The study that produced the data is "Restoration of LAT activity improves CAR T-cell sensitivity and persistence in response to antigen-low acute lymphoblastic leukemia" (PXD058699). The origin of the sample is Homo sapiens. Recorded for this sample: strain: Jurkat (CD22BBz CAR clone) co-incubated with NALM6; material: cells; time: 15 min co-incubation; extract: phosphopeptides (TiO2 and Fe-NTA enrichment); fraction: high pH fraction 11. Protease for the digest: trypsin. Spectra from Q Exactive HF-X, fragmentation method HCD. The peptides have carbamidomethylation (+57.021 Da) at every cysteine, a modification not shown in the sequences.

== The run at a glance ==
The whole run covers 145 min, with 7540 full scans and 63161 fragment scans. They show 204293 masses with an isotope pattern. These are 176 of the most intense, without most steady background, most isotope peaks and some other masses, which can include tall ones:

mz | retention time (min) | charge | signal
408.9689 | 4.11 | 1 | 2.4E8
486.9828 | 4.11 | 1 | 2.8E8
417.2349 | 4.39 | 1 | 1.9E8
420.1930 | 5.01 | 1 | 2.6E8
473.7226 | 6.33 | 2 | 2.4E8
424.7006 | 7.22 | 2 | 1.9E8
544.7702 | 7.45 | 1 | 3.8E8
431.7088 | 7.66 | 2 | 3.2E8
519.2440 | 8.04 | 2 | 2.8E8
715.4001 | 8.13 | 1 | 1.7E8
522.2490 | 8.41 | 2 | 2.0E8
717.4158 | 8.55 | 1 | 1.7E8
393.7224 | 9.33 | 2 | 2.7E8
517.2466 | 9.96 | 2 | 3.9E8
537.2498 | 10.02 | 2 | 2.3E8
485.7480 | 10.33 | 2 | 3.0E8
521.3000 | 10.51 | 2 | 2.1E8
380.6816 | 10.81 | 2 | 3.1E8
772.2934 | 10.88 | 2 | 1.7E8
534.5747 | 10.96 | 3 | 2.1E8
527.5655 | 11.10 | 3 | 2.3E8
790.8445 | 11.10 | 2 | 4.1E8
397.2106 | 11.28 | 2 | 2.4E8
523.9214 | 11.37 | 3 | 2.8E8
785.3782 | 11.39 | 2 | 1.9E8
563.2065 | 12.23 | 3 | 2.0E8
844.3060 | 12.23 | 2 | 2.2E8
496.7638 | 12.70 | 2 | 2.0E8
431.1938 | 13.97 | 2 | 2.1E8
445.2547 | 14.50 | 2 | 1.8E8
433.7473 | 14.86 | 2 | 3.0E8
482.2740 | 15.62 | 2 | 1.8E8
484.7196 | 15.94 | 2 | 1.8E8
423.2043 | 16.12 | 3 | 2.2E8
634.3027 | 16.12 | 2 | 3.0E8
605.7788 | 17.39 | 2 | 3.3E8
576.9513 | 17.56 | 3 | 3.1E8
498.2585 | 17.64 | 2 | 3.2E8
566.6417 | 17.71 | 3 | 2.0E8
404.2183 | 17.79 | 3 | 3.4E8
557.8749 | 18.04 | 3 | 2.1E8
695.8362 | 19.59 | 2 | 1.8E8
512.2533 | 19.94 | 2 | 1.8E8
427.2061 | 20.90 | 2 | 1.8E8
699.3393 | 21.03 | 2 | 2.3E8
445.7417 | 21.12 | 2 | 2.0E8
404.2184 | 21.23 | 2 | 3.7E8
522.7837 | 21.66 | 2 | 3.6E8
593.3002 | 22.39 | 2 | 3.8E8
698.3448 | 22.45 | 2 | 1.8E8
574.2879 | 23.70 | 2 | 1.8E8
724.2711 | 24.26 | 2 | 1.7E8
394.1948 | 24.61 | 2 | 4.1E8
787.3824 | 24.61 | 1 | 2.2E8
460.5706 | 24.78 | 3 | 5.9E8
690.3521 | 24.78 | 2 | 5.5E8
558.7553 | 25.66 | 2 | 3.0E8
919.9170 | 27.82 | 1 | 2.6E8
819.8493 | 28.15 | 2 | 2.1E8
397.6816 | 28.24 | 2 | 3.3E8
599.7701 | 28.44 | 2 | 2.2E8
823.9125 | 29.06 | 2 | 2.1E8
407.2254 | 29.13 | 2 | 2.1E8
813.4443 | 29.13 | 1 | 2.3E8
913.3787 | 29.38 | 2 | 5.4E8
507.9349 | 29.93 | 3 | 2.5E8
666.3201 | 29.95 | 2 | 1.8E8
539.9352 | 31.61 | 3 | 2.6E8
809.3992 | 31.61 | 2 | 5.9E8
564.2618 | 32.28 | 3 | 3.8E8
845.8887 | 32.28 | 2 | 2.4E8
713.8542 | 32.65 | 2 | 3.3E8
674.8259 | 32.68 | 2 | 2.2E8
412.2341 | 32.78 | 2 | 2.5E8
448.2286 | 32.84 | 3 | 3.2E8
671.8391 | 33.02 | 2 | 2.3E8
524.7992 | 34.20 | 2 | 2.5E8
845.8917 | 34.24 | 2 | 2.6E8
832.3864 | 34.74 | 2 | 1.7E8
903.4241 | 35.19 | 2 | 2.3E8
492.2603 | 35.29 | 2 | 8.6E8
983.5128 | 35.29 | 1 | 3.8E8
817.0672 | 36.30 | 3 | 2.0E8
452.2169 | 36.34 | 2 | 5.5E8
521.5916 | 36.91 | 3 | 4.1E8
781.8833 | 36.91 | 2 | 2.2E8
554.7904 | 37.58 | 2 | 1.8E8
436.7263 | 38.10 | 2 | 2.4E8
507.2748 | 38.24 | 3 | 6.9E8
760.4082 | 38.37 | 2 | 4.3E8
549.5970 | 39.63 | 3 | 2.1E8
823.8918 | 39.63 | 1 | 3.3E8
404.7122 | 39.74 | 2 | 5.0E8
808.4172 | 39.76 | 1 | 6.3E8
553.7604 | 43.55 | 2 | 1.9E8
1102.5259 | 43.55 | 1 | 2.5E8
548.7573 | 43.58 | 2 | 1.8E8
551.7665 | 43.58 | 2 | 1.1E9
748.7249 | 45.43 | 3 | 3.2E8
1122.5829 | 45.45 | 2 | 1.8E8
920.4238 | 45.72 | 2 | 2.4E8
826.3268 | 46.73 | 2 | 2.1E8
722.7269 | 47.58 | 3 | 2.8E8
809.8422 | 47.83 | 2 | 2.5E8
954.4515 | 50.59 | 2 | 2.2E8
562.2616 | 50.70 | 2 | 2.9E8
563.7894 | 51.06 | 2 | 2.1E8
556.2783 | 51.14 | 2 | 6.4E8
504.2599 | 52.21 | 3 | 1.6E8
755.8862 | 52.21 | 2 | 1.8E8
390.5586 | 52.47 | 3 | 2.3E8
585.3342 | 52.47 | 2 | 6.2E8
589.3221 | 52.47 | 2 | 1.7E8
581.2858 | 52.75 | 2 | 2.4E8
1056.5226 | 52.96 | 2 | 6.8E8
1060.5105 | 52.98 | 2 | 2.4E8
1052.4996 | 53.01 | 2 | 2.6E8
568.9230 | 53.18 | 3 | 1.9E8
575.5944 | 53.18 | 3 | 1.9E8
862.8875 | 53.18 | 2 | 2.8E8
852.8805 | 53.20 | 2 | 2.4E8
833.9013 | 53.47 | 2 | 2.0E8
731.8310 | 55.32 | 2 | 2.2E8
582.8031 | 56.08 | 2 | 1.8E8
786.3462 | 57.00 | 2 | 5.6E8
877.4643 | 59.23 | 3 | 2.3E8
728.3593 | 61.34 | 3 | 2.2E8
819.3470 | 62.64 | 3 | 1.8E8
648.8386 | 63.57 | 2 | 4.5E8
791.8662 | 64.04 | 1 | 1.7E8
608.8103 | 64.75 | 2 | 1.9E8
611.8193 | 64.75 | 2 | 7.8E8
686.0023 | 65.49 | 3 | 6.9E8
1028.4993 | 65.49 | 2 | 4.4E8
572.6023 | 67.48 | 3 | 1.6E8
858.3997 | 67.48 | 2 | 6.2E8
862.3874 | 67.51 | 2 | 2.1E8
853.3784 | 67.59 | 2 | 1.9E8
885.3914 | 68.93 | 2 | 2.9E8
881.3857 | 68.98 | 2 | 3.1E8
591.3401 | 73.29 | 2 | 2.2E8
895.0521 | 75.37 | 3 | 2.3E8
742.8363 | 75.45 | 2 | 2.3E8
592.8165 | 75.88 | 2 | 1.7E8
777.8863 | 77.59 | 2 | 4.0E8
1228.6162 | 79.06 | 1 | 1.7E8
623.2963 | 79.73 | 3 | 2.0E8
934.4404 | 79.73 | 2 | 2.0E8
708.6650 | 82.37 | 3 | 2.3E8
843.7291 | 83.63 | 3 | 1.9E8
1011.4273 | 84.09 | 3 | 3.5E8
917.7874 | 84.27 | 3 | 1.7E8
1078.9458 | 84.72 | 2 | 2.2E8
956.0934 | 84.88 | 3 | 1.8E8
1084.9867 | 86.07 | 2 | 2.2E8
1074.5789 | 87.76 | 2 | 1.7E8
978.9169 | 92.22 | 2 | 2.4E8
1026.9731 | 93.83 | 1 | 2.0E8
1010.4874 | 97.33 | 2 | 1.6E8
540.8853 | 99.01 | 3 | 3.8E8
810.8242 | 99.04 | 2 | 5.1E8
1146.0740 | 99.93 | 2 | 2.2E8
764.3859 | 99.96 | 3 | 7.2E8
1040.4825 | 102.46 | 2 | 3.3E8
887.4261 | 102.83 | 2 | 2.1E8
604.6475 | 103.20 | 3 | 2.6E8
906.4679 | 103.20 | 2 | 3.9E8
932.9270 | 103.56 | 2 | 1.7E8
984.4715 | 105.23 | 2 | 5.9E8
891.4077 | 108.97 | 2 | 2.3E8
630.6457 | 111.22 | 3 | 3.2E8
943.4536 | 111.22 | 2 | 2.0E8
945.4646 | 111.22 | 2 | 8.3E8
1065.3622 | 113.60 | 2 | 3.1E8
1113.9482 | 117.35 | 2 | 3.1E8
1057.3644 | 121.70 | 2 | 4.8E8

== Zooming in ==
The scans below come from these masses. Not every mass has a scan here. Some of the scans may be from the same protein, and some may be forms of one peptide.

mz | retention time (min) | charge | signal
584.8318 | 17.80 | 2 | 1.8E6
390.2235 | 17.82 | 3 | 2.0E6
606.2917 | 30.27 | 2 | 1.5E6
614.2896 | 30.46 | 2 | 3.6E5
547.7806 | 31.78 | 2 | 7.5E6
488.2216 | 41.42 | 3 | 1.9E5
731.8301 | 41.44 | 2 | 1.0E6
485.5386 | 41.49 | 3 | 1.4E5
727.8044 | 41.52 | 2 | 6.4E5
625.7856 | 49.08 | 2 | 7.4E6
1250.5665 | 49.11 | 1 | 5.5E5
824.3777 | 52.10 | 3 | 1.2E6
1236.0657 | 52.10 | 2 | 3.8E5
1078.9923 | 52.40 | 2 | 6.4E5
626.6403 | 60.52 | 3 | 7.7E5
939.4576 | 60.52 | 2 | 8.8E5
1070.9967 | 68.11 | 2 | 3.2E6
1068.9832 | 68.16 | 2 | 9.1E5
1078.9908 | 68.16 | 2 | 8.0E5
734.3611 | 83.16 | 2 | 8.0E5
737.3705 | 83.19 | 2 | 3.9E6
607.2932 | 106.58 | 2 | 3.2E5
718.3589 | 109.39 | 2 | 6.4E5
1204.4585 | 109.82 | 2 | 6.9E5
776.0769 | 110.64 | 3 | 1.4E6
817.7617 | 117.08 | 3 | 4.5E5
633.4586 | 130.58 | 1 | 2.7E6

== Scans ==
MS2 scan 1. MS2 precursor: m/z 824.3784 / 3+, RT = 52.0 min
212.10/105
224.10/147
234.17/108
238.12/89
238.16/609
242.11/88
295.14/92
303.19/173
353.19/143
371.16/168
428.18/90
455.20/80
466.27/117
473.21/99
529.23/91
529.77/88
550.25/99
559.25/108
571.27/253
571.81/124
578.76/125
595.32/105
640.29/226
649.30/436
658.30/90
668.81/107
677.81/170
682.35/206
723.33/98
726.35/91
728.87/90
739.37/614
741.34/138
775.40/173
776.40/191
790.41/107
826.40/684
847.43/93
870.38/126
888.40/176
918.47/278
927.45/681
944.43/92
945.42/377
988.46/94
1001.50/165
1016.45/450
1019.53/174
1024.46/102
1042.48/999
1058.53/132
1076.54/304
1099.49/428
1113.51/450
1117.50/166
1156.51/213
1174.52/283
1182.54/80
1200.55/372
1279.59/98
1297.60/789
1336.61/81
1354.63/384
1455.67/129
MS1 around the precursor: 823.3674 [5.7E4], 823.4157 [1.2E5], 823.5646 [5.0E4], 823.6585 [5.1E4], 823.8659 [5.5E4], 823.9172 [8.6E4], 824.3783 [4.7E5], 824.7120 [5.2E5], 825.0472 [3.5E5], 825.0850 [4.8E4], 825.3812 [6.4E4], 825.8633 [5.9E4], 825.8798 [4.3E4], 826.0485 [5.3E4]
Rank 1: R(+6)AS(ph)GLSTEGATGPSADTSGSELDGR(+6)
Posterior probability: 0.99
Lower-ranked matches: none in contention
Protein: Neuroepithelial cell-transforming gene 1 protein (NET1, Q7Z628)
Peaks accounted for:
- 224.10: int(GPS-H2O)
- 234.17: b2+
- 238.16: y2+
- 242.11: int(GPS)
- 303.19: b3-H3PO4+
- 353.19: y3+
- 371.16: int(PSAD)
- 466.27: y4+
- 473.21: b9++
- 550.25: b11-H2O++
- 559.25: b11++
- 571.27: b5+
- 578.76: b12-H2O++
- 595.32: y5+
- 640.29: b6-H2O+
- 649.30: y13++
- 658.30: b6+
- 668.81: y14-H2O++
- 677.81: y14++
- 682.35: y6+
- 739.37: y7+
- 741.34: b7-H2O+
- 790.41: b8-H3PO4+
- 826.40: y8+
- 870.38: b8-H2O+
- 888.40: b8+
- 918.47: b10-H3PO4+
- 927.45: y9+
- 945.42: b9+
- 988.46: a10+
- 1016.45: b10+
- 1019.53: b11-H3PO4+
- 1024.46: y10-H2O+
- 1042.48: y10+
- 1076.54: b12-H3PO4+
- 1099.49: b11-H2O+
- 1113.51: y11+
- 1117.50: b11+
- 1156.51: b12-H2O+
- 1174.52: b12+
- 1182.54: y12-H2O+
- 1200.55: y12+
- 1279.59: y13-H2O+
- 1297.60: y13+
- 1336.61: y14-H2O+
- 1354.63: y14+
- 1455.67: y15+

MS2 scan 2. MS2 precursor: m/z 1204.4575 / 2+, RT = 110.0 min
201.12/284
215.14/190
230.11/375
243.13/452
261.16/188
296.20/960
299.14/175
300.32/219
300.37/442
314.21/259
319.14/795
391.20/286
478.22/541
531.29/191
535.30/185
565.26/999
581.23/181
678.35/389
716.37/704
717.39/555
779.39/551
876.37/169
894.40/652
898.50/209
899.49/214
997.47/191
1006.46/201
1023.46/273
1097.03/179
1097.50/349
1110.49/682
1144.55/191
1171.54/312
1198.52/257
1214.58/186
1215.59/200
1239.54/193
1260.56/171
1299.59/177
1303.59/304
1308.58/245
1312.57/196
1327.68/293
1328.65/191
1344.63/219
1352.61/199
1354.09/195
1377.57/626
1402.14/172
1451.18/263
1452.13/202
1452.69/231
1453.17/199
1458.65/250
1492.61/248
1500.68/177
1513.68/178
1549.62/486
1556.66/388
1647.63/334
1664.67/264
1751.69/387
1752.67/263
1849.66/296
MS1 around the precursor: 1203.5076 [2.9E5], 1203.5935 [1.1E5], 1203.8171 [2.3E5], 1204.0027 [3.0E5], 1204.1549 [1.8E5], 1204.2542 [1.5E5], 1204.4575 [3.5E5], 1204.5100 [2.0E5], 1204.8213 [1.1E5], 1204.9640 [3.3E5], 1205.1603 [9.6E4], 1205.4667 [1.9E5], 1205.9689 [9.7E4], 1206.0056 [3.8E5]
Rank 1: LSLFSDGDS(ph)S(ph)ESEDTLSSSER
Posterior probability: 0.60
Lower-ranked matches: LSLFS(ph)DGDS(ph)SESEDTLSSSER, probability 0.20; LSLFS(ph)DGDSS(ph)ESEDTLSSSER, probability 0.15
The doubt is over which residue is modified.
Protein: Serine/threonine-protein kinase VRK3 (VRK3, Q8IV63)
Fragments explained for the leading candidate:
- 201.12: b2+
- 296.20: b3-H2O+
- 314.21: b3+
- 391.20: y3+
- 478.22: y4+
- 565.26: y5+
- 678.35: y6+
- 779.39: y7+
- 894.40: y8+
- 1023.46: y9+
- 1110.49: y10+
- 1239.54: y11+
- 1647.63: y15-H3PO4+
- 1849.66: y17-H3PO4+

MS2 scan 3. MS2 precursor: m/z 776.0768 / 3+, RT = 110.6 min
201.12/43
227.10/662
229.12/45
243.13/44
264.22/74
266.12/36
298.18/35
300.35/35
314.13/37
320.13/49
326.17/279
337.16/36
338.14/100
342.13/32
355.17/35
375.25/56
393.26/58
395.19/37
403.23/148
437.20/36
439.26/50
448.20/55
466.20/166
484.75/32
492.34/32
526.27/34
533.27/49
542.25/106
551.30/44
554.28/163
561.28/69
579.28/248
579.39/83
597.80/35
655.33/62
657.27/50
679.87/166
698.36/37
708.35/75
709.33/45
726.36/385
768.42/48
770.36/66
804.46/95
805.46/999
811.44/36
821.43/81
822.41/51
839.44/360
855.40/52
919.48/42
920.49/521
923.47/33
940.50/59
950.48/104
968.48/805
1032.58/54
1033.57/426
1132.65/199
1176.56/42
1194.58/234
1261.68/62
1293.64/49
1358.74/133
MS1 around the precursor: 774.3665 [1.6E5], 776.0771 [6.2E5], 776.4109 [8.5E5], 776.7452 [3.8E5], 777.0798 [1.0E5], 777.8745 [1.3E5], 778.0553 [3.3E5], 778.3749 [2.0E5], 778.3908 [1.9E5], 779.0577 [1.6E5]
Rank 1: EAHQLFLEPEVLDPESVELK(+4)
Posterior probability: 0.99
Lower-ranked matches: none in contention
Protein: Flap endonuclease 1 (FEN1, P39748)
Peaks accounted for:
- 201.12: int(EV-CO)
- 227.10: int(EP)
- 229.12: int(EV)
- 243.13: int(LE)
- 264.22: y2+
- 266.12: int(HQ)
- 314.13: int(PES)
- 326.17: int(PEV)
- 337.16: int(AHQ)
- 342.13: int(DPE)
- 355.17: b6-NH3++
- 375.25: y3-H2O+
- 393.26: y3+
- 403.23: y7++
- 448.20: b4-H2O+
- 466.20: b4+
- 484.75: b8++
- 492.34: y4+
- 533.27: b9++
- 542.25: int(PESVE)
- 551.30: a5+
- 554.28: int(PEVLD)
- 561.28: b5-H2O+
- 579.28: b5+
- 597.80: b10++
- 655.33: int(PESVEL)
- 679.87: y12++
- 698.36: a6+
- 708.35: b6-H2O+
- 709.33: b6-NH3+
- 726.36: b6+
- 805.46: y7+
- 811.44: a7+
- 821.43: b7-H2O+
- 822.41: b7-NH3+
- 839.44: b7+
- 920.49: y8+
- 940.50: a8+
- 950.48: b8-H2O+
- 968.48: b8+
- 1033.57: y9+
- 1132.65: y10+
- 1176.56: b10-H2O+
- 1194.58: b10+
- 1261.68: y11+
- 1358.74: y12+

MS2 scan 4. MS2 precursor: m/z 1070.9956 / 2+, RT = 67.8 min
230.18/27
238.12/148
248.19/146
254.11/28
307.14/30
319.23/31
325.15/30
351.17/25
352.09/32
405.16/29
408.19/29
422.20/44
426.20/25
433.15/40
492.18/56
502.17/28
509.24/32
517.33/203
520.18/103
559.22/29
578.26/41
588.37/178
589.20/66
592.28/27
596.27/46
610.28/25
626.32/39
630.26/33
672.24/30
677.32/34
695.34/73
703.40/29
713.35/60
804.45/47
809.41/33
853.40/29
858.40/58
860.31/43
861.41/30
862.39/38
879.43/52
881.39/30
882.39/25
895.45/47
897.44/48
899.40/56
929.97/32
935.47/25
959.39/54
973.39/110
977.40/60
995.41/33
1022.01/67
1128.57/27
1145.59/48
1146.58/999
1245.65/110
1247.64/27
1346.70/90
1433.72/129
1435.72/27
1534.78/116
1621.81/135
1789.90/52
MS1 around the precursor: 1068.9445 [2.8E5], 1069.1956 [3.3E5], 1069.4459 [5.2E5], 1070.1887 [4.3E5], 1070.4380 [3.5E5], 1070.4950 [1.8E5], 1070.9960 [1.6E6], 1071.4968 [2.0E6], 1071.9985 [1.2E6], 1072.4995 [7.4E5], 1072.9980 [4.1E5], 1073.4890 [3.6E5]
Rank 1: SPS(ph)PASTSTVPNMTDAPTAPK(+4)
Posterior probability: 0.80
Lower-ranked matches: S(ph)PSPASTSTVPNMTDAPTAPK(+4), probability 0.15
The doubt is over which residue is modified.
Protein: Little elongation complex subunit 2 (ICE2, Q659A1)
Fragments explained for the leading candidate:
- 230.18: y2-H2O+
- 248.19: y2+
- 254.11: b3-H3PO4+
- 319.23: y3+
- 351.17: b4-H3PO4+
- 352.09: b3+
- 422.20: b5-H3PO4+
- 433.15: int(PS(ph)PA)
- 492.18: a5+
- 502.17: b5-H2O+
- 509.24: b6-H3PO4+
- 517.33: y5+
- 520.18: b5+
- 559.22: int(PNMTD)
- 588.37: y6+
- 589.20: b6-H2O+
- 610.28: b7-H3PO4+
- 630.26: int(PNMTDA)
- 703.40: y7+
- 895.45: y18++
- 897.44: b10-H3PO4+
- 929.97: y19-H3PO4++
- 977.40: b10-H2O+
- 995.41: b10+
- 1022.01: precursor-H3PO4++
- 1128.57: y11-H2O+
- 1146.58: y11+
- 1245.65: y12+
- 1346.70: y13+
- 1433.72: y14+
- 1534.78: y15+
- 1621.81: y16+
- 1789.90: y18+

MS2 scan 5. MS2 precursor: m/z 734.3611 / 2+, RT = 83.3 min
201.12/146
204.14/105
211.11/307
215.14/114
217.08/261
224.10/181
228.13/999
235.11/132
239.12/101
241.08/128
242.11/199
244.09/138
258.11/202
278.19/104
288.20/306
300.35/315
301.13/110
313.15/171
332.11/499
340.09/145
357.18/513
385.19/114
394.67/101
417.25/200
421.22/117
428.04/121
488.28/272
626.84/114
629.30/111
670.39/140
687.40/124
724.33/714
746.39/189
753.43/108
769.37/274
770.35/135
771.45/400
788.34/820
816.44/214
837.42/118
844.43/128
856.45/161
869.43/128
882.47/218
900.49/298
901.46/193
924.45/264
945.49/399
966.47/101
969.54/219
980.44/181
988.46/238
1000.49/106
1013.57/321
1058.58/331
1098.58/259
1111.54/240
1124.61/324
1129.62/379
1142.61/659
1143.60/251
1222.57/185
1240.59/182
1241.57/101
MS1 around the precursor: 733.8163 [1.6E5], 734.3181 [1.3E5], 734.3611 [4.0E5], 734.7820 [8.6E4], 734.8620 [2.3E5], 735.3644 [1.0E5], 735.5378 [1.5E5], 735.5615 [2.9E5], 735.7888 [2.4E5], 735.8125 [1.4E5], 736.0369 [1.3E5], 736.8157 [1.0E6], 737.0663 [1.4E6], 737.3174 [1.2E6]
Rank 1: VQELETS(ph)LAELR
Posterior probability: 0.85
Lower-ranked matches: VQELET(ph)SLAELR, probability 0.10
The doubt is over which residue is modified.
Protein: Golgin subfamily A member 2 (GOLGA2, Q08379)
Fragments explained for the leading candidate:
- 211.11: b2-NH3+
- 228.13: b2+
- 288.20: y2+
- 357.18: b3+
- 417.25: y3+
- 488.28: y4+
- 670.39: y6-H3PO4+
- 769.37: b7-H3PO4+
- 771.45: y7-H3PO4+
- 882.47: b8-H3PO4+
- 900.49: y8-H3PO4+
- 980.44: b8+
- 1013.57: y9-H3PO4+
- 1111.54: y9+
- 1142.61: y10-H3PO4+
- 1222.57: y10-H2O+
- 1240.59: y10+

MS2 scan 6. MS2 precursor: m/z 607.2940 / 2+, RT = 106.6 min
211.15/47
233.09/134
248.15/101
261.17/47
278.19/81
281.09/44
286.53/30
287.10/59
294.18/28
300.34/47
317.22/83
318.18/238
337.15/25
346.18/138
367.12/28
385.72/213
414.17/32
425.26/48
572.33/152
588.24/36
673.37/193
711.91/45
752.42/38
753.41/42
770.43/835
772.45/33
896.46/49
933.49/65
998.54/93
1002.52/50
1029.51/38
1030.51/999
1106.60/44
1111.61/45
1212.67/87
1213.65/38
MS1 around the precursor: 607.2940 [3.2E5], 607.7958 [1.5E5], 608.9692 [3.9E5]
Rank 1: LS(ph)YPTFFPR(+6)
Posterior probability: 0.99
Lower-ranked matches: none in contention
Protein: Helicase-like transcription factor (HLTF, Q14527)
Peaks accounted for:
- 261.17: y2-NH3+
- 278.19: y2+
- 281.09: b2+
- 346.18: b3-H3PO4+
- 385.72: y6++
- 425.26: y3+
- 572.33: y4+
- 673.37: y5+
- 752.42: y6-H2O+
- 753.41: y6-NH3+
- 770.43: y6+
- 933.49: y7+
- 1002.52: y8-H3PO4+

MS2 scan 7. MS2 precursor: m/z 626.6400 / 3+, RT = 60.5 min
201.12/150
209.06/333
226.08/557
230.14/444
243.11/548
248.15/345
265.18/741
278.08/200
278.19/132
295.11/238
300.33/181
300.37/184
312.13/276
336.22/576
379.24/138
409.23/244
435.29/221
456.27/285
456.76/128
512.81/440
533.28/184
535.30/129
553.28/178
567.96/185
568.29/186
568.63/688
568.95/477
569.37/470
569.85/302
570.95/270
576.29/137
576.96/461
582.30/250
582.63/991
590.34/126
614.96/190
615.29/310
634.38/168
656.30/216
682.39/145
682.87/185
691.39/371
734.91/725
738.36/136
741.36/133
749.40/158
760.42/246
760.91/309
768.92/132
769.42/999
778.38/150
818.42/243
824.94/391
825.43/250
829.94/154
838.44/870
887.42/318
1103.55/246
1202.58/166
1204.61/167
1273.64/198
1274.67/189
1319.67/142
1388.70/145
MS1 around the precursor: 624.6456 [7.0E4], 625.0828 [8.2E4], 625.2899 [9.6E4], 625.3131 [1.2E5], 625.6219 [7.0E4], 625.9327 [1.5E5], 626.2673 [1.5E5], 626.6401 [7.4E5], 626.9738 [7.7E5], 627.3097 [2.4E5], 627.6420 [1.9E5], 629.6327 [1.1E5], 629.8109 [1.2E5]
Rank 1: NQS(ph)SEDILR(+6)DAQVANK(+4)
Posterior probability: 0.95
Lower-ranked matches: none in contention
Protein: Apoptosis-stimulating of p53 protein 2 (TP53BP2, Q13625)
Peaks accounted for:
- 226.08: b2-NH3+
- 243.11: b2+
- 248.15: y2-NH3+
- 265.18: y2+
- 312.13: b3-H3PO4+
- 336.22: y3+
- 435.29: y4+
- 456.27: y8++
- 512.81: y9++
- 634.38: y6+
- 682.39: y12-H2O++
- 682.87: y12-NH3++
- 691.39: y12++
- 734.91: y13++
- 749.40: y7+
- 769.42: y14-H3PO4++
- 818.42: y14++

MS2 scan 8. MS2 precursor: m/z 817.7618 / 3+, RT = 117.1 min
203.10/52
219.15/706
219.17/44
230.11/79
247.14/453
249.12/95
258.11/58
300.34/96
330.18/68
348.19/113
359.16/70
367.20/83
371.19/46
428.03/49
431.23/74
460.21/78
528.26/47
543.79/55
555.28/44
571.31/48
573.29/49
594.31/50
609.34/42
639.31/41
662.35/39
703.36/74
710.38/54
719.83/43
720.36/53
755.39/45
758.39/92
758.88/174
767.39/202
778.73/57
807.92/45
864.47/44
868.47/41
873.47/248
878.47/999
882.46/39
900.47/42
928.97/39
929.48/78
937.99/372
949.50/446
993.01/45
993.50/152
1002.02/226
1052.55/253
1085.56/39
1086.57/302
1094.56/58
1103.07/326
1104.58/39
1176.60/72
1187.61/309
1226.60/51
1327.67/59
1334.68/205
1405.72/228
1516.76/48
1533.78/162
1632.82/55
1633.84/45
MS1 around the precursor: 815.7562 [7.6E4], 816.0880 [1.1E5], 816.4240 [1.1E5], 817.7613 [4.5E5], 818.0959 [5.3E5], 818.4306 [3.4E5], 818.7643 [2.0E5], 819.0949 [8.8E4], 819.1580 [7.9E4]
Rank 1: VFTTQELVQAFTHAPATLEADR(+6)
Posterior probability: 0.99
Lower-ranked matches: none in contention
Protein: Activator of 90 kDa heat shock protein ATPase homolog 1 (AHSA1, O95433)
Peaks accounted for:
- 203.10: int(TT)
- 219.15: a2+
- 230.11: int(TQ)
- 247.14: b2+
- 249.12: int(FT)
- 258.11: int(QE)
- 330.18: b3-H2O+
- 348.19: b3+
- 359.16: int(TQE)
- 367.20: y3+
- 371.19: int(QEL)
- 431.23: b4-H2O+
- 543.79: y10++
- 594.31: y11++
- 609.34: y5+
- 703.36: y13++
- 710.38: y6+
- 758.39: y14-H2O++
- 758.88: y14-NH3++
- 767.39: y14++
- 807.92: y15-H2O++
- 864.47: y16-H2O++
- 873.47: y16++
- 878.47: y8+
- 900.47: b8-H2O+
- 929.48: y17-NH3++
- 937.99: y17++
- 949.50: y9+
- 993.01: y18-H2O++
- 993.50: y18-NH3++
- 1002.02: y18++
- 1052.55: y19++
- 1086.57: y10+
- 1094.56: y20-NH3++
- 1103.07: y20++
- 1176.60: y21++
- 1187.61: y11+
- 1334.68: y12+
- 1405.72: y13+
- 1516.76: y14-NH3+
- 1533.78: y14+

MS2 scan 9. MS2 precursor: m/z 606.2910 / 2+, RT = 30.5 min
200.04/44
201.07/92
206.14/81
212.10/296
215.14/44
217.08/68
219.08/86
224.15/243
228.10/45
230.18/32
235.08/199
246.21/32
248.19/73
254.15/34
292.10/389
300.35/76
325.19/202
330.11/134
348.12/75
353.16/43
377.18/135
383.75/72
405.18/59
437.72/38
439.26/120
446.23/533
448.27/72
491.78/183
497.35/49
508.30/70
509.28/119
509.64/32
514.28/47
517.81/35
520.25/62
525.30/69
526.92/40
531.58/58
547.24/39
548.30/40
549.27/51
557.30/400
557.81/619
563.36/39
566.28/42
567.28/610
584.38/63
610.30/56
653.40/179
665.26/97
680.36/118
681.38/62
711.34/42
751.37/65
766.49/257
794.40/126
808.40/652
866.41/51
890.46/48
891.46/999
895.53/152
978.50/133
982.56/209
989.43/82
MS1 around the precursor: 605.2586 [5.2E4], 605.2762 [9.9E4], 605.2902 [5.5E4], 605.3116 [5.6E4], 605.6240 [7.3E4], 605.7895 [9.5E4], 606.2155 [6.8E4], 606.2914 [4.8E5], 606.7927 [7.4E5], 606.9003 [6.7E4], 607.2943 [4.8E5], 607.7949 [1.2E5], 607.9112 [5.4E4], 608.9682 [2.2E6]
Rank 1: MSELS(ph)SSR(+6)PK(+4)
Posterior probability: 0.95
Lower-ranked matches: none in contention
Protein: Helicase-like transcription factor (HLTF, Q14527)
Peaks accounted for:
- 201.07: b2-H2O+
- 219.08: b2+
- 230.18: y2-H2O+
- 248.19: y2+
- 330.11: b3-H2O+
- 348.12: b3+
- 383.75: y7-H3PO4++
- 448.27: y8-H3PO4++
- 491.78: y9-H3PO4++
- 497.35: y4+
- 557.30: precursor-H3PO4++
- 584.38: y5+
- 653.40: y6-H3PO4+
- 751.37: y6+
- 766.49: y7-H3PO4+
- 866.41: b8-H3PO4+
- 895.53: y8-H3PO4+
- 982.56: y9-H3PO4+

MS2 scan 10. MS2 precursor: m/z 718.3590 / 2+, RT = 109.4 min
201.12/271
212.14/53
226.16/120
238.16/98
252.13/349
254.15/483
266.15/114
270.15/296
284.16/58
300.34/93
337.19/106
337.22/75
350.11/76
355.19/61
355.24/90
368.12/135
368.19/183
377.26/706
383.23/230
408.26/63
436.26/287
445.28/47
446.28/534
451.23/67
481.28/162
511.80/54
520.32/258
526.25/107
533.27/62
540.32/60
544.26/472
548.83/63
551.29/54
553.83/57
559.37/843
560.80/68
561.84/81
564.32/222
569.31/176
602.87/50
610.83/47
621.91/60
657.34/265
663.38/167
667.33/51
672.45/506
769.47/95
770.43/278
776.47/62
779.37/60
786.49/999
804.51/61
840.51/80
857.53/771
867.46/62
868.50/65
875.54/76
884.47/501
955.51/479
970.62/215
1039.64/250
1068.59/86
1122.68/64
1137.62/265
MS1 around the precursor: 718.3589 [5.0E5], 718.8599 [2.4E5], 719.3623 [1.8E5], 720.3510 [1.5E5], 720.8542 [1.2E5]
Rank 1: VTS(ph)LANLIS(ph)PVR(+6)
Posterior probability: 0.99
Lower-ranked matches: none in contention
Protein: Neuroepithelial cell-transforming gene 1 protein (NET1, Q7Z628)
Peaks accounted for:
- 201.12: b2+
- 270.15: b3-H3PO4+
- 350.11: b3-H2O+
- 368.12: b3+
- 377.26: y3+
- 383.23: b4-H3PO4+
- 446.28: y4-H3PO4+
- 526.25: y4-H2O+
- 544.26: y4+
- 559.37: y5-H3PO4+
- 569.31: y10-H3PO4++
- 657.34: y5+
- 672.45: y6-H3PO4+
- 770.43: y6+
- 779.37: b7+
- 786.49: y7-H3PO4+
- 857.53: y8-H3PO4+
- 884.47: y7+
- 955.51: y8+
- 970.62: y9-H3PO4+
- 1068.59: y9+
- 1137.62: y10-H3PO4+

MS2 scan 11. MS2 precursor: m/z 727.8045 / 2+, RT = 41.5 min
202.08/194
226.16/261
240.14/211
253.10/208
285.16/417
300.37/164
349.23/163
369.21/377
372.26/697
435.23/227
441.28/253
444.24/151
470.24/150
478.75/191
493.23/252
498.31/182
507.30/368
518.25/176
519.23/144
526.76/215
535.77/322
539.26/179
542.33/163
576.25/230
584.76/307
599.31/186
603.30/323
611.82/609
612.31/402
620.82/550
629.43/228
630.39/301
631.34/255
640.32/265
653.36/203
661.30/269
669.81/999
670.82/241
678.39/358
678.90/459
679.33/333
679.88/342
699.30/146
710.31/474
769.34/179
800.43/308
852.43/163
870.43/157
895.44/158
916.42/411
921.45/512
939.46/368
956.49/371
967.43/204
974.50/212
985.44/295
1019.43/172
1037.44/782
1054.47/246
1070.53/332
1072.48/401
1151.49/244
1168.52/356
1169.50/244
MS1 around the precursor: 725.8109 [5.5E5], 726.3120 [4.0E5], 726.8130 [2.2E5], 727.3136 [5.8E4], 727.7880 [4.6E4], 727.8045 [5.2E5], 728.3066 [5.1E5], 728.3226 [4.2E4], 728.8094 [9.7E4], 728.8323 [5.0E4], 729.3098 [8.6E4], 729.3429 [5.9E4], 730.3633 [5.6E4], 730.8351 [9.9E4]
Rank 1: GLNSS(ph)FETS(ph)PKK
Posterior probability: 0.98
Lower-ranked matches: none in contention
Protein: Serine/threonine-protein kinase VRK3 (VRK3, Q8IV63)
Peaks accounted for:
- 285.16: b3+
- 372.26: y3+
- 441.28: y4-H3PO4+
- 493.23: y8-H3PO4++
- 539.26: y4+
- 542.33: y5-H3PO4+
- 699.30: y11++
- 769.34: y6+
- 916.42: y7+
- 985.44: y8-H3PO4+
- 1072.48: y9-H3PO4+

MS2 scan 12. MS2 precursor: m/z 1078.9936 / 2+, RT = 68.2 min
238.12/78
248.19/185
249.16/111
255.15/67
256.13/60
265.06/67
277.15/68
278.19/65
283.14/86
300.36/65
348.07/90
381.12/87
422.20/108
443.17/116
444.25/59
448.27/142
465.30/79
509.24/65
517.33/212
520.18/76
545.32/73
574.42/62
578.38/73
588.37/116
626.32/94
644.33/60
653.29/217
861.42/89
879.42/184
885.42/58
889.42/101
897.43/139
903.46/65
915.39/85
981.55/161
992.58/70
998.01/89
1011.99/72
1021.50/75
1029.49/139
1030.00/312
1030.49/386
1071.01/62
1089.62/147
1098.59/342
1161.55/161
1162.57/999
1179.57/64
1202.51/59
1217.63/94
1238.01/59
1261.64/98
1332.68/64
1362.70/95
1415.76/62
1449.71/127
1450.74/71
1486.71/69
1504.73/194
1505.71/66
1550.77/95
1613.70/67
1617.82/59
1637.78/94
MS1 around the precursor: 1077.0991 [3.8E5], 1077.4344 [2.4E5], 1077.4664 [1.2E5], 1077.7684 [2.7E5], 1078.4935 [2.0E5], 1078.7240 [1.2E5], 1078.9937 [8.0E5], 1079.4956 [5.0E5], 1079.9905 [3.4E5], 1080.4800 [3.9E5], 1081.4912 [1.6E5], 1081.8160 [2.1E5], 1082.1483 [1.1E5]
Rank 1: S(ph)PSPASTSTVPNM(ox)TDAPTAPK(+4)
Posterior probability: 0.95
Lower-ranked matches: none in contention
Protein: Little elongation complex subunit 2 (ICE2, Q659A1)
Peaks accounted for:
- 238.12: int(SPA-H2O)
- 248.19: y2+
- 256.13: int(SPA)
- 265.06: b2+
- 422.20: b5-H3PO4+
- 509.24: b6-H3PO4+
- 517.33: y5+
- 520.18: b5+
- 588.37: y6+
- 897.43: b10-H3PO4+
- 903.46: y18++
- 1030.00: precursor-H3PO4++
- 1162.57: y11+
- 1261.64: y12+
- 1362.70: y13+
- 1449.71: y14+
- 1550.77: y15+
- 1637.78: y16+

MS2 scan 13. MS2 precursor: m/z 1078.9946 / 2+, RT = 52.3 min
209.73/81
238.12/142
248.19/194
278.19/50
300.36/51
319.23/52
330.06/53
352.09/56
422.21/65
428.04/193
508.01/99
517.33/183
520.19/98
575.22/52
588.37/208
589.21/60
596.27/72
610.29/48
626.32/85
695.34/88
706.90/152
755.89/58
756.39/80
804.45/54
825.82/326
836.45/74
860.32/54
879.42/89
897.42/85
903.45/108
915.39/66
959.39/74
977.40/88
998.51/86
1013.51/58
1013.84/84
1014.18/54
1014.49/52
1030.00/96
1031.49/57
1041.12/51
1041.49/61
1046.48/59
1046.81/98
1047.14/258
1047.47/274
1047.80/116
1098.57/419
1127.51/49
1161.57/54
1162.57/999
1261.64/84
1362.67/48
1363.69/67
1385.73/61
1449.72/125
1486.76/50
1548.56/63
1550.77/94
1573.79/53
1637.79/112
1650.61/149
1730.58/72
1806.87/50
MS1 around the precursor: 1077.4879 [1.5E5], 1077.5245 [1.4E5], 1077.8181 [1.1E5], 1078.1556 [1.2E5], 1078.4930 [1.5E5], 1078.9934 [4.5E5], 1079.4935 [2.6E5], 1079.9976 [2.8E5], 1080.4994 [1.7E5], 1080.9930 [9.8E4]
Same precursor as scan 12, but 16 min earlier. Recurring here: scan 12's y5+, y6+, y11+, y12+, y14+, y15+, y16+ and y18++.
Rank 1: S(ph)PSPASTSTVPNM(ox)TDAPTAPK(+4)
Posterior probability: 0.75
Lower-ranked matches: SPS(ph)PASTSTVPNM(ox)TDAPTAPK(+4), probability 0.25
The doubt is over which residue is modified.
Protein: Little elongation complex subunit 2 (ICE2, Q659A1)
Fragments explained for the leading candidate:
- 248.19: y2+
- 319.23: y3+
- 352.09: b3+
- 422.21: b5-H3PO4+
- 517.33: y5+
- 520.19: b5+
- 575.22: int(PNM(ox)TD)
- 588.37: y6+
- 589.21: b6-H2O+
- 610.29: b7-H3PO4+
- 804.45: y8+
- 897.42: b10-H3PO4+
- 903.45: y18++
- 977.40: b10-H2O+
- 1030.00: precursor-H3PO4++
- 1098.57: y11-CH4SO+
- 1162.57: y11+
- 1261.64: y12+
- 1362.67: y13+
- 1385.73: y14-CH4SO+
- 1449.72: y14+
- 1486.76: y15-CH4SO+
- 1550.77: y15+
- 1637.79: y16+

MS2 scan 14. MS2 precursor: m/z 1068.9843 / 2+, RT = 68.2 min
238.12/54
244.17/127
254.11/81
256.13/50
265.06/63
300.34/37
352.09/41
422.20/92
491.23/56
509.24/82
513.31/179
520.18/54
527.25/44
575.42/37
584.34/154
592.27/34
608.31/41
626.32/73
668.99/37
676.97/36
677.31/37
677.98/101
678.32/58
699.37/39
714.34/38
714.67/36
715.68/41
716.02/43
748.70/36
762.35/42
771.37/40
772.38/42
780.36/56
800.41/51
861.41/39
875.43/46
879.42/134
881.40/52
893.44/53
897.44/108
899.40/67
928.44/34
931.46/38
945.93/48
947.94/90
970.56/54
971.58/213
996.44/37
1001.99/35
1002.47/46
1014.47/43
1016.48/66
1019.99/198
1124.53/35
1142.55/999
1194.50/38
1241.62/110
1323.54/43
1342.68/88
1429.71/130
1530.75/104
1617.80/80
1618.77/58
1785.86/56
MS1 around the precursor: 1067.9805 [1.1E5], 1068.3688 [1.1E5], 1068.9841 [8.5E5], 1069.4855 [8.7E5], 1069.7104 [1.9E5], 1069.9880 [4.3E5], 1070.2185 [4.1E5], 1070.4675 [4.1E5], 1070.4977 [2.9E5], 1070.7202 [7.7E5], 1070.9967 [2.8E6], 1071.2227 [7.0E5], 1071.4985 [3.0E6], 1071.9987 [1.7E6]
Against scan 12, this peptide measures about 20.02 Da lighter. Recurring here: that scan's b2+ and b5+. Shifted by that mass: that scan's y11+ to 1142.55, y12+ to 1241.62, y13+ to 1342.68, y14+ to 1429.71, y15+ to 1530.75.
Rank 1: S(ph)PSPASTSTVPNMTDAPTAPK
Posterior probability: 0.95
Lower-ranked matches: none in contention
Protein: Little elongation complex subunit 2 (ICE2, Q659A1)
Peaks accounted for:
- 238.12: int(SPA-H2O)
- 244.17: y2+
- 254.11: b3-H3PO4+
- 256.13: int(SPA)
- 265.06: b2+
- 352.09: b3+
- 422.20: b5-H3PO4+
- 509.24: b6-H3PO4+
- 513.31: y5+
- 520.18: b5+
- 584.34: y6+
- 699.37: y7+
- 800.41: y8+
- 893.44: y18++
- 897.44: b10-H3PO4+
- 928.44: y19-NH3++
- 931.46: y9+
- 1019.99: precursor-H3PO4++
- 1142.55: y11+
- 1241.62: y12+
- 1342.68: y13+
- 1429.71: y14+
- 1530.75: y15+
- 1785.86: y18+

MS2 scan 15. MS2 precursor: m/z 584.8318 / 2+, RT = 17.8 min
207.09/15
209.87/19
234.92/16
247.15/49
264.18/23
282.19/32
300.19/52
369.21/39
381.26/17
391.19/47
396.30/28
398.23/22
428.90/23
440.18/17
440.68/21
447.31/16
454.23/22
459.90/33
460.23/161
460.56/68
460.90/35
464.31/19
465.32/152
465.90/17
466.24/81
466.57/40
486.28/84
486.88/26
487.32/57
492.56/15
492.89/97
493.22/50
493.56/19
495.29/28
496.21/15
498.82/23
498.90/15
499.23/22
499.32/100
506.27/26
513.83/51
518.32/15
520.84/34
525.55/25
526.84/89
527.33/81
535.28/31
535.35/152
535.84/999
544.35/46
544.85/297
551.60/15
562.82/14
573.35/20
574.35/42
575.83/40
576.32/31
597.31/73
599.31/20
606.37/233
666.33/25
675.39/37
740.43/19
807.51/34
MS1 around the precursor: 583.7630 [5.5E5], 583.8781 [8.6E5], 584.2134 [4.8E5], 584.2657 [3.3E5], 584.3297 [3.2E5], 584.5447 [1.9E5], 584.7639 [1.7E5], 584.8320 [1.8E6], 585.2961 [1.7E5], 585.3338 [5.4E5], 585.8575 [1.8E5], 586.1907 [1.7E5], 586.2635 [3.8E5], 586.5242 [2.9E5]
Rank 1: TR(+6)K(+4)S(ph)PQVTR(+6)
Posterior probability: 0.99
Lower-ranked matches: none in contention
Protein: Serine/threonine-protein kinase VRK3 (VRK3, Q8IV63)
Peaks accounted for:
- 247.15: b2-NH3+
- 264.18: b2+
- 282.19: y2+
- 381.26: y3+
- 396.30: b3+
- 465.32: b4-H3PO4+
- 535.84: precursor-H3PO4++
- 575.83: precursor-H2O++
- 576.32: precursor-NH3++
- 606.37: y5+
- 675.39: y6-H3PO4+
- 807.51: y7-H3PO4+

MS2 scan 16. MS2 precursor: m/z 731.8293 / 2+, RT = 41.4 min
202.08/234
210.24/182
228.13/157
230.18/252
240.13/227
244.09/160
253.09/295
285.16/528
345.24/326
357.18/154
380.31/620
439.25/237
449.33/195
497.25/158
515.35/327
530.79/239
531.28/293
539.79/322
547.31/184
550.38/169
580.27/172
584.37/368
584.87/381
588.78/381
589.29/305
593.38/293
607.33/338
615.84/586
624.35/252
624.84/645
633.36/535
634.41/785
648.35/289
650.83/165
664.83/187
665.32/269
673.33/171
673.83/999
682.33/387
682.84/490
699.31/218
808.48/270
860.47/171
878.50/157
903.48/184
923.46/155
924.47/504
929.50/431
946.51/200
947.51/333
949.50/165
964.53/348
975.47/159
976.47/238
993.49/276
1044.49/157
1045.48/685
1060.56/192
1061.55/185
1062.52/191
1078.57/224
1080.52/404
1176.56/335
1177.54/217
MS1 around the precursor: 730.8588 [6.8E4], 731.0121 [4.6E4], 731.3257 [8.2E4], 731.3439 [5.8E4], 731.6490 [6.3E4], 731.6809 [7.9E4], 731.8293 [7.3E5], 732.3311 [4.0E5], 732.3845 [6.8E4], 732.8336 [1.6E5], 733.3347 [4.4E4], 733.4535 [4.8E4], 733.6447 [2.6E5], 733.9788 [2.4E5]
Against scan 11, the neutral mass is about 8.05 Da heavier. The peaks in common include scan 11's b3+. Shifted by that mass: that scan's y3+ to 380.31, y4+ to 547.31, y7+ to 924.47.
Rank 1: GLNSS(ph)FETS(ph)PK(+4)K(+4)
Posterior probability: 0.98
Lower-ranked matches: none in contention
Protein: Serine/threonine-protein kinase VRK3 (VRK3, Q8IV63)
Peaks accounted for:
- 285.16: b3+
- 380.31: y3+
- 449.33: y4-H3PO4+
- 497.25: y8-H3PO4++
- 547.31: y4+
- 550.38: y5-H3PO4+
- 648.35: y5+
- 682.84: precursor-H3PO4++
- 924.47: y7+
- 993.49: y8-H3PO4+
- 1080.52: y9-H3PO4+

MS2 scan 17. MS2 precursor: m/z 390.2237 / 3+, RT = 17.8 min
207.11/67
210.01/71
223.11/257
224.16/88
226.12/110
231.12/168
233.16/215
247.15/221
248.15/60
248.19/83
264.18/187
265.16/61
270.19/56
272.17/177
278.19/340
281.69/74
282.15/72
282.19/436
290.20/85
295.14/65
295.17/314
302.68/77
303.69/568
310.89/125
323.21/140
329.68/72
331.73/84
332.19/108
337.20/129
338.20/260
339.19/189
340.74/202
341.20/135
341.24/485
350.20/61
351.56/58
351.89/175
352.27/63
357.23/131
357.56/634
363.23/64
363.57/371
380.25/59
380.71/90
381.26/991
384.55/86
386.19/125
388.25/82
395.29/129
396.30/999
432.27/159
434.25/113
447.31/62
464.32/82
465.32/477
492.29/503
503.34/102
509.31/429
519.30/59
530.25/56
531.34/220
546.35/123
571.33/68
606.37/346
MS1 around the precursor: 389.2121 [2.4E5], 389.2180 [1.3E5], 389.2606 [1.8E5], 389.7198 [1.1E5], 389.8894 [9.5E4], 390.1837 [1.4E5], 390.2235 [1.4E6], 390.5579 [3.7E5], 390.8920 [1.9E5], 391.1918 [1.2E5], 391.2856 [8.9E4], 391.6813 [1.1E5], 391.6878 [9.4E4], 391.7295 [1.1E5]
Same neutral mass as scan 15, at another charge and at about the same time. Recurring here: scan 15's b2+, b3+, y2+, y3+ and y5+.
Rank 1: TR(+6)K(+4)S(ph)PQVTR(+6)
Posterior probability: 0.99
Lower-ranked matches: none in contention
Protein: Serine/threonine-protein kinase VRK3 (VRK3, Q8IV63)
Peaks accounted for:
- 226.12: int(PQ)
- 233.16: b4-H3PO4++
- 247.15: b2-NH3+
- 264.18: b2+
- 265.16: y2-NH3+
- 281.69: b5-H3PO4++
- 282.15: b4++
- 282.19: y2+
- 295.17: y5-NH3++
- 303.69: y5++
- 338.20: y6-H3PO4++
- 357.56: precursor-H3PO4+++
- 381.26: y3+
- 384.55: precursor-NH3+++
- 396.30: b3+
- 465.32: b4-H3PO4+
- 492.29: y4-NH3+
- 509.31: y4+
- 606.37: y5+

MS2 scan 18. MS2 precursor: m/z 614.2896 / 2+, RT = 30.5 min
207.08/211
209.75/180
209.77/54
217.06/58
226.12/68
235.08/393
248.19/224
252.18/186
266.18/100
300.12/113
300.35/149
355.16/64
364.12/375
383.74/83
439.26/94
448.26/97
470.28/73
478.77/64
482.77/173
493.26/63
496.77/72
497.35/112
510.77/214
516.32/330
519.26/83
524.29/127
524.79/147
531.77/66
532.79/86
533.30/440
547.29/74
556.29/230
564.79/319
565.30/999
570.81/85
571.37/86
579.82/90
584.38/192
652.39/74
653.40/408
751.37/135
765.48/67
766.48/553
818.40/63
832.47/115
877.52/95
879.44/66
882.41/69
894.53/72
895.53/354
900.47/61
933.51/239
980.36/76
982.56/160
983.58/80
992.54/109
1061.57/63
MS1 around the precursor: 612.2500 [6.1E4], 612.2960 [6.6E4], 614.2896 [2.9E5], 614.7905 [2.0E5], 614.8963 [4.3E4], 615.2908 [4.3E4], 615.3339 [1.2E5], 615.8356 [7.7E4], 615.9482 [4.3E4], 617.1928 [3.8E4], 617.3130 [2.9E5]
Against scan 9, the neutral mass is about 16.00 Da heavier. The peaks in common include scan 9's y2+, y4+, y5+ and y6+. Moved by the same mass: that scan's b2+ to 235.08, b3+ to 364.12.
Rank 1: M(ox)SELS(ph)SSR(+6)PK(+4)
Posterior probability: 0.95
Lower-ranked matches: none in contention
Protein: Helicase-like transcription factor (HLTF, Q14527)
Peaks accounted for:
- 207.08: a2+
- 217.06: b2-H2O+
- 235.08: b2+
- 248.19: y2+
- 300.12: b3-CH4SO+
- 364.12: b3+
- 383.74: y7-H3PO4++
- 448.26: y8-H3PO4++
- 497.35: y4+
- 531.77: y9-H2O++
- 565.30: precursor-H3PO4++
- 584.38: y5+
- 653.40: y6-H3PO4+
- 751.37: y6+
- 766.48: y7-H3PO4+
- 882.41: b8-H3PO4+
- 895.53: y8-H3PO4+
- 982.56: y9-H3PO4+

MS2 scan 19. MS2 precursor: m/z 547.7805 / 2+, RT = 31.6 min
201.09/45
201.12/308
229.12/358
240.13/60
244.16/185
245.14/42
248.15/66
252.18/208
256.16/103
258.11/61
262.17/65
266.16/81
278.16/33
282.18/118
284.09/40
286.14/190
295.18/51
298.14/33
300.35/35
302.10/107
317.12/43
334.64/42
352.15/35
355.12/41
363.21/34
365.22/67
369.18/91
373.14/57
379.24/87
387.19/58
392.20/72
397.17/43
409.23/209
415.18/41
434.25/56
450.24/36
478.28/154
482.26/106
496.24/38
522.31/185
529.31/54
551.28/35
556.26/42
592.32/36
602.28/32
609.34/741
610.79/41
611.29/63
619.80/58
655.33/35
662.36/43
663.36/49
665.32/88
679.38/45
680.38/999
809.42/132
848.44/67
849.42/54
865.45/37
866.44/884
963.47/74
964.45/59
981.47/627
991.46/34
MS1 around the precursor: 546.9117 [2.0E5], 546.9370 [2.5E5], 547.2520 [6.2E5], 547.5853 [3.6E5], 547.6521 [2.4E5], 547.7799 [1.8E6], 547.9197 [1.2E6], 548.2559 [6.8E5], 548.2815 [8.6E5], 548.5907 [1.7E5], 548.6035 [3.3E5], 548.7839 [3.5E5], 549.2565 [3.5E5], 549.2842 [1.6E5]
Rank 1: LDGEASINNR(+6)
Posterior probability: 0.99
Lower-ranked matches: none in contention
Protein: Activator of 90 kDa heat shock protein ATPase homolog 1 (AHSA1, O95433)
Peaks accounted for:
- 201.09: int(EA)
- 201.12: a2+
- 229.12: b2+
- 258.11: int(GEA)
- 278.16: y2-NH3+
- 284.09: int(DGE-H2O)
- 286.14: b3+
- 295.18: y2+
- 302.10: int(DGE)
- 373.14: int(DGEA)
- 387.19: a4+
- 392.20: y3-NH3+
- 397.17: b4-H2O+
- 409.23: y3+
- 415.18: b4+
- 522.31: y4+
- 592.32: y5-NH3+
- 609.34: y5+
- 662.36: y6-H2O+
- 663.36: y6-NH3+
- 680.38: y6+
- 809.42: y7+
- 848.44: y8-H2O+
- 849.42: y8-NH3+
- 866.44: y8+
- 963.47: y9-H2O+
- 981.47: y9+

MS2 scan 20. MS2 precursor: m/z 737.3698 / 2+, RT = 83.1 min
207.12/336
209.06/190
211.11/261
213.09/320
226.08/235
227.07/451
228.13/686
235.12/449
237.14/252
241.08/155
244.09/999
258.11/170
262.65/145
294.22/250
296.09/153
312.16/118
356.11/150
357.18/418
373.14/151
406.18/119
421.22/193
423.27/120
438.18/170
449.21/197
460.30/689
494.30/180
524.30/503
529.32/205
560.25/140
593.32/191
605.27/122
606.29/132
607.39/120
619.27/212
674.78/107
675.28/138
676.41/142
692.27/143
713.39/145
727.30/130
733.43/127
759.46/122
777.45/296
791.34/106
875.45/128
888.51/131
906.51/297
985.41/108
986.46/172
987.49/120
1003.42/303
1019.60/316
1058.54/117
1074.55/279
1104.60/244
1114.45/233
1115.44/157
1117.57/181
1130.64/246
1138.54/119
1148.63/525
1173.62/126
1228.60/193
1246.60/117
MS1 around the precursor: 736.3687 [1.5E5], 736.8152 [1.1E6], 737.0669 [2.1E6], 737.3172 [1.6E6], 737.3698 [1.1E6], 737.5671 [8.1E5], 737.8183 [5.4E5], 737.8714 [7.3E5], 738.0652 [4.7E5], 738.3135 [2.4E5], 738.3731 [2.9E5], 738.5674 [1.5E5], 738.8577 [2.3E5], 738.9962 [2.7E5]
Relative to scan 5, this peptide measures about 6.02 Da heavier. Recurring here: that scan's b2+ and b3+. Shifted by that mass: scan 5's y2+ to 294.22, y3+ to 423.27, y4+ to 494.30, y9+ to 1117.57, y10+ to 1246.60.
Rank 1: VQELETS(ph)LAELR(+6)
Posterior probability: 0.85
Lower-ranked matches: VQELET(ph)SLAELR(+6), probability 0.10
The doubt is over which residue is modified.
Protein: Golgin subfamily A member 2 (GOLGA2, Q08379)
Fragments explained for the leading candidate:
- 211.11: b2-NH3+
- 228.13: b2+
- 294.22: y2+
- 357.18: b3+
- 423.27: y3+
- 494.30: y4+
- 607.39: y5+
- 676.41: y6-H3PO4+
- 777.45: y7-H3PO4+
- 875.45: y7+
- 906.51: y8-H3PO4+
- 986.46: y8-H2O+
- 1019.60: y9-H3PO4+
- 1117.57: y9+
- 1148.63: y10-H3PO4+
- 1228.60: y10-H2O+
- 1246.60: y10+

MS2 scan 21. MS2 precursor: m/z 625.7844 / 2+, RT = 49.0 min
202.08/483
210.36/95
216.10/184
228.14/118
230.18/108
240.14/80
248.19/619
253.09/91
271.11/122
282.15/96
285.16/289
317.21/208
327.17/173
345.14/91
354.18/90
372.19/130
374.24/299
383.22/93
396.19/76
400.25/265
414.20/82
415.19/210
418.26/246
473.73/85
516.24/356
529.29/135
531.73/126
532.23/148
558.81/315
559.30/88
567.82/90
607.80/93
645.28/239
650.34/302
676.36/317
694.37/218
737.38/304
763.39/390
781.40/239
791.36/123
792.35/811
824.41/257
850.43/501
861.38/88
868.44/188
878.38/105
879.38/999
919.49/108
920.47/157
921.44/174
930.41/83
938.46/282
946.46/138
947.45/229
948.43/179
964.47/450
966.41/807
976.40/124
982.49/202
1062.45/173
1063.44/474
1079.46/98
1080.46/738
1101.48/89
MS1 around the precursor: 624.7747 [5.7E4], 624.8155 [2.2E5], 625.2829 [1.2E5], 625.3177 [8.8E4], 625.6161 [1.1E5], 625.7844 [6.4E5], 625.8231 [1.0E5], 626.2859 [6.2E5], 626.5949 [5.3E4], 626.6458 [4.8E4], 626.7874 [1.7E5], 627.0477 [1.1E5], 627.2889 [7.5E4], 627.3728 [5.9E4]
Rank 1: GLNSSFETS(ph)PK(+4)
Posterior probability: 0.98
Lower-ranked matches: none in contention
Protein: Serine/threonine-protein kinase VRK3 (VRK3, Q8IV63)
Peaks accounted for:
- 202.08: int(NS)
- 228.14: int(LN)
- 230.18: y2-H2O+
- 248.19: y2+
- 285.16: b3+
- 317.21: y3-H3PO4+
- 354.18: b4-H2O+
- 372.19: b4+
- 415.19: y3+
- 418.26: y4-H3PO4+
- 516.24: y4+
- 531.73: y9-H2O++
- 645.28: y5+
- 694.37: y6-H3PO4+
- 781.40: y7-H3PO4+
- 792.35: y6+
- 861.38: y7-H2O+
- 868.44: y8-H3PO4+
- 879.38: y7+
- 966.41: y8+
- 982.49: y9-H3PO4+
- 1062.45: y9-H2O+
- 1063.44: y9-NH3+
- 1080.46: y9+

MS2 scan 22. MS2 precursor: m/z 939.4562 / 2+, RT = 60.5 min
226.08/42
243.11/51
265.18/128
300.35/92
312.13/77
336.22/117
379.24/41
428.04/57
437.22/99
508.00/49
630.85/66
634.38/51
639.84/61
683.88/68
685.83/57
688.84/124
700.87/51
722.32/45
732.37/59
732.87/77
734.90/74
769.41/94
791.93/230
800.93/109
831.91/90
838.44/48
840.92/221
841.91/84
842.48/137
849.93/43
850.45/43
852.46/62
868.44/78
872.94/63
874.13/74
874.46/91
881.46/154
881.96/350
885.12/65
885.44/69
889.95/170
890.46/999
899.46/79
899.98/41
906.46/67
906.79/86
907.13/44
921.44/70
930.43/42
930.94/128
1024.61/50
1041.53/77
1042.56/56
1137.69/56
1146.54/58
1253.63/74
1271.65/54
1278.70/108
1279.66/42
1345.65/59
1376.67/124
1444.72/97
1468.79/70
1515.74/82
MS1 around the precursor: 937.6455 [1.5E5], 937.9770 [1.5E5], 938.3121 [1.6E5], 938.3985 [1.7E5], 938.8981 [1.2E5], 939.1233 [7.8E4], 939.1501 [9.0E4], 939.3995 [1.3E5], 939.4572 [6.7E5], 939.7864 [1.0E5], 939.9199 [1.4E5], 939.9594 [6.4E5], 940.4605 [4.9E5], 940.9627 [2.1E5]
Same neutral mass as scan 7, at another charge and at about the same time. Recurring here: scan 7's b2+, y2+, y3+, y6+ and y13++.
Rank 1: NQS(ph)SEDILR(+6)DAQVANK(+4)
Posterior probability: 0.98
Lower-ranked matches: none in contention
Protein: Apoptosis-stimulating of p53 protein 2 (TP53BP2, Q13625)
Peaks accounted for:
- 226.08: b2-NH3+
- 243.11: b2+
- 265.18: y2+
- 312.13: b3-H3PO4+
- 336.22: y3+
- 634.38: y6+
- 722.32: b12++
- 732.37: y7-NH3+
- 734.90: y13++
- 769.41: y14-H3PO4++
- 890.46: precursor-H3PO4++
- 930.94: precursor-NH3++
- 1024.61: y9+
- 1137.69: y10+
- 1146.54: b10-H3PO4+
- 1345.65: b12-H3PO4+
- 1444.72: b13-H3PO4+
- 1468.79: y13+
- 1515.74: b14-H3PO4+

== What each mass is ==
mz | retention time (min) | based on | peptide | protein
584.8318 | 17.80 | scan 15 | TR(+6)K(+4)S(ph)PQVTR(+6) | VRK3
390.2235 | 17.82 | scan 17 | TR(+6)K(+4)S(ph)PQVTR(+6) | VRK3
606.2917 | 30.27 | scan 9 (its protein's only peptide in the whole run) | MSELS(ph)SSR(+6)PK(+4) | HLTF (rests on one peptide)
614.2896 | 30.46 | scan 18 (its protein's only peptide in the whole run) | M(ox)SELS(ph)SSR(+6)PK(+4) | HLTF (rests on one peptide)
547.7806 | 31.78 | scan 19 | LDGEASINNR(+6) | AHSA1
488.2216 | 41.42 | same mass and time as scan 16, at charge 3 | GLNSS(ph)FETS(ph)PK(+4)K(+4) | VRK3
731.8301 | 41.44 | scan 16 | GLNSS(ph)FETS(ph)PK(+4)K(+4) | VRK3
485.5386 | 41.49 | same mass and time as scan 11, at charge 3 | GLNSS(ph)FETS(ph)PKK | VRK3
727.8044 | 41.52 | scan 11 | GLNSS(ph)FETS(ph)PKK | VRK3
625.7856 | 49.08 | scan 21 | GLNSSFETS(ph)PK(+4) | VRK3
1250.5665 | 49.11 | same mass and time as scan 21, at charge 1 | GLNSSFETS(ph)PK(+4) | VRK3
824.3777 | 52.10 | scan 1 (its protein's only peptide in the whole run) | R(+6)AS(ph)GLSTEGATGPSADTSGSELDGR(+6) | NET1 (rests on one peptide)
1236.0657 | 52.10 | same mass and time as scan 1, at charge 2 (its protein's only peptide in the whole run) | R(+6)AS(ph)GLSTEGATGPSADTSGSELDGR(+6) | NET1 (rests on one peptide)
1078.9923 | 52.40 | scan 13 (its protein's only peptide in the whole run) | S(ph)PSPASTSTVPNM(ox)TDAPTAPK(+4) (site uncertain) | ICE2 (rests on one peptide)
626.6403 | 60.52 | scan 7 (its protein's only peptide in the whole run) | NQS(ph)SEDILR(+6)DAQVANK(+4) | TP53BP2 (rests on one peptide)
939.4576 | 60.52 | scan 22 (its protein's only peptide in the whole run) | NQS(ph)SEDILR(+6)DAQVANK(+4) | TP53BP2 (rests on one peptide)
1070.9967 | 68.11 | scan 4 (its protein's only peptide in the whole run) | SPS(ph)PASTSTVPNMTDAPTAPK(+4) (site uncertain) | ICE2 (rests on one peptide)
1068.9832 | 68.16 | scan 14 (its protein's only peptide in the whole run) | S(ph)PSPASTSTVPNMTDAPTAPK | ICE2 (rests on one peptide)
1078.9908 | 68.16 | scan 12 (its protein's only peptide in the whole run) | S(ph)PSPASTSTVPNM(ox)TDAPTAPK(+4) | ICE2 (rests on one peptide)
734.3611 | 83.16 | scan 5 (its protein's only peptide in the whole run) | VQELETS(ph)LAELR (site uncertain) | GOLGA2 (rests on one peptide)
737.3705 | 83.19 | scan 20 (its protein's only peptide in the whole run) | VQELETS(ph)LAELR(+6) (site uncertain) | GOLGA2 (rests on one peptide)
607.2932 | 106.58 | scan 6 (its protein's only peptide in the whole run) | LS(ph)YPTFFPR(+6) | HLTF (rests on one peptide)
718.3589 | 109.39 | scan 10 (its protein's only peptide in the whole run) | VTS(ph)LANLIS(ph)PVR(+6) | NET1 (rests on one peptide)
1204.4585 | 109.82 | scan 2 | LSLFSDGDS(ph)S(ph)ESEDTLSSSER (site uncertain) | VRK3
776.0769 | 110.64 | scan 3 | EAHQLFLEPEVLDPESVELK(+4) | FEN1
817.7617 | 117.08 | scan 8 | VFTTQELVQAFTHAPATLEADR(+6) | AHSA1
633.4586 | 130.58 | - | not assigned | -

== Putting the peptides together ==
- Scans 1 and 10: 2 peptides of Neuroepithelial cell-transforming gene 1 protein (NET1, Q7Z628). These scans cover residues 19-43 and 98-109 of its 596 residues.
- Scans 2, 11, 15, 16, 17 and 21: 4 peptides of Serine/threonine-protein kinase VRK3 (VRK3, Q8IV63). These scans cover residues 51-62, 74-94 and 112-120 of its 474 residues.
- Scans 6, 9 and 18: 2 peptides of Helicase-like transcription factor (HLTF, Q14527). These scans cover residues 28-36 and 377-386 of its 1009 residues.
- Scans 8 and 19: 2 peptides of Activator of 90 kDa heat shock protein ATPase homolog 1 (AHSA1, O95433). These scans cover residues 64-73 and 225-246 of its 338 residues.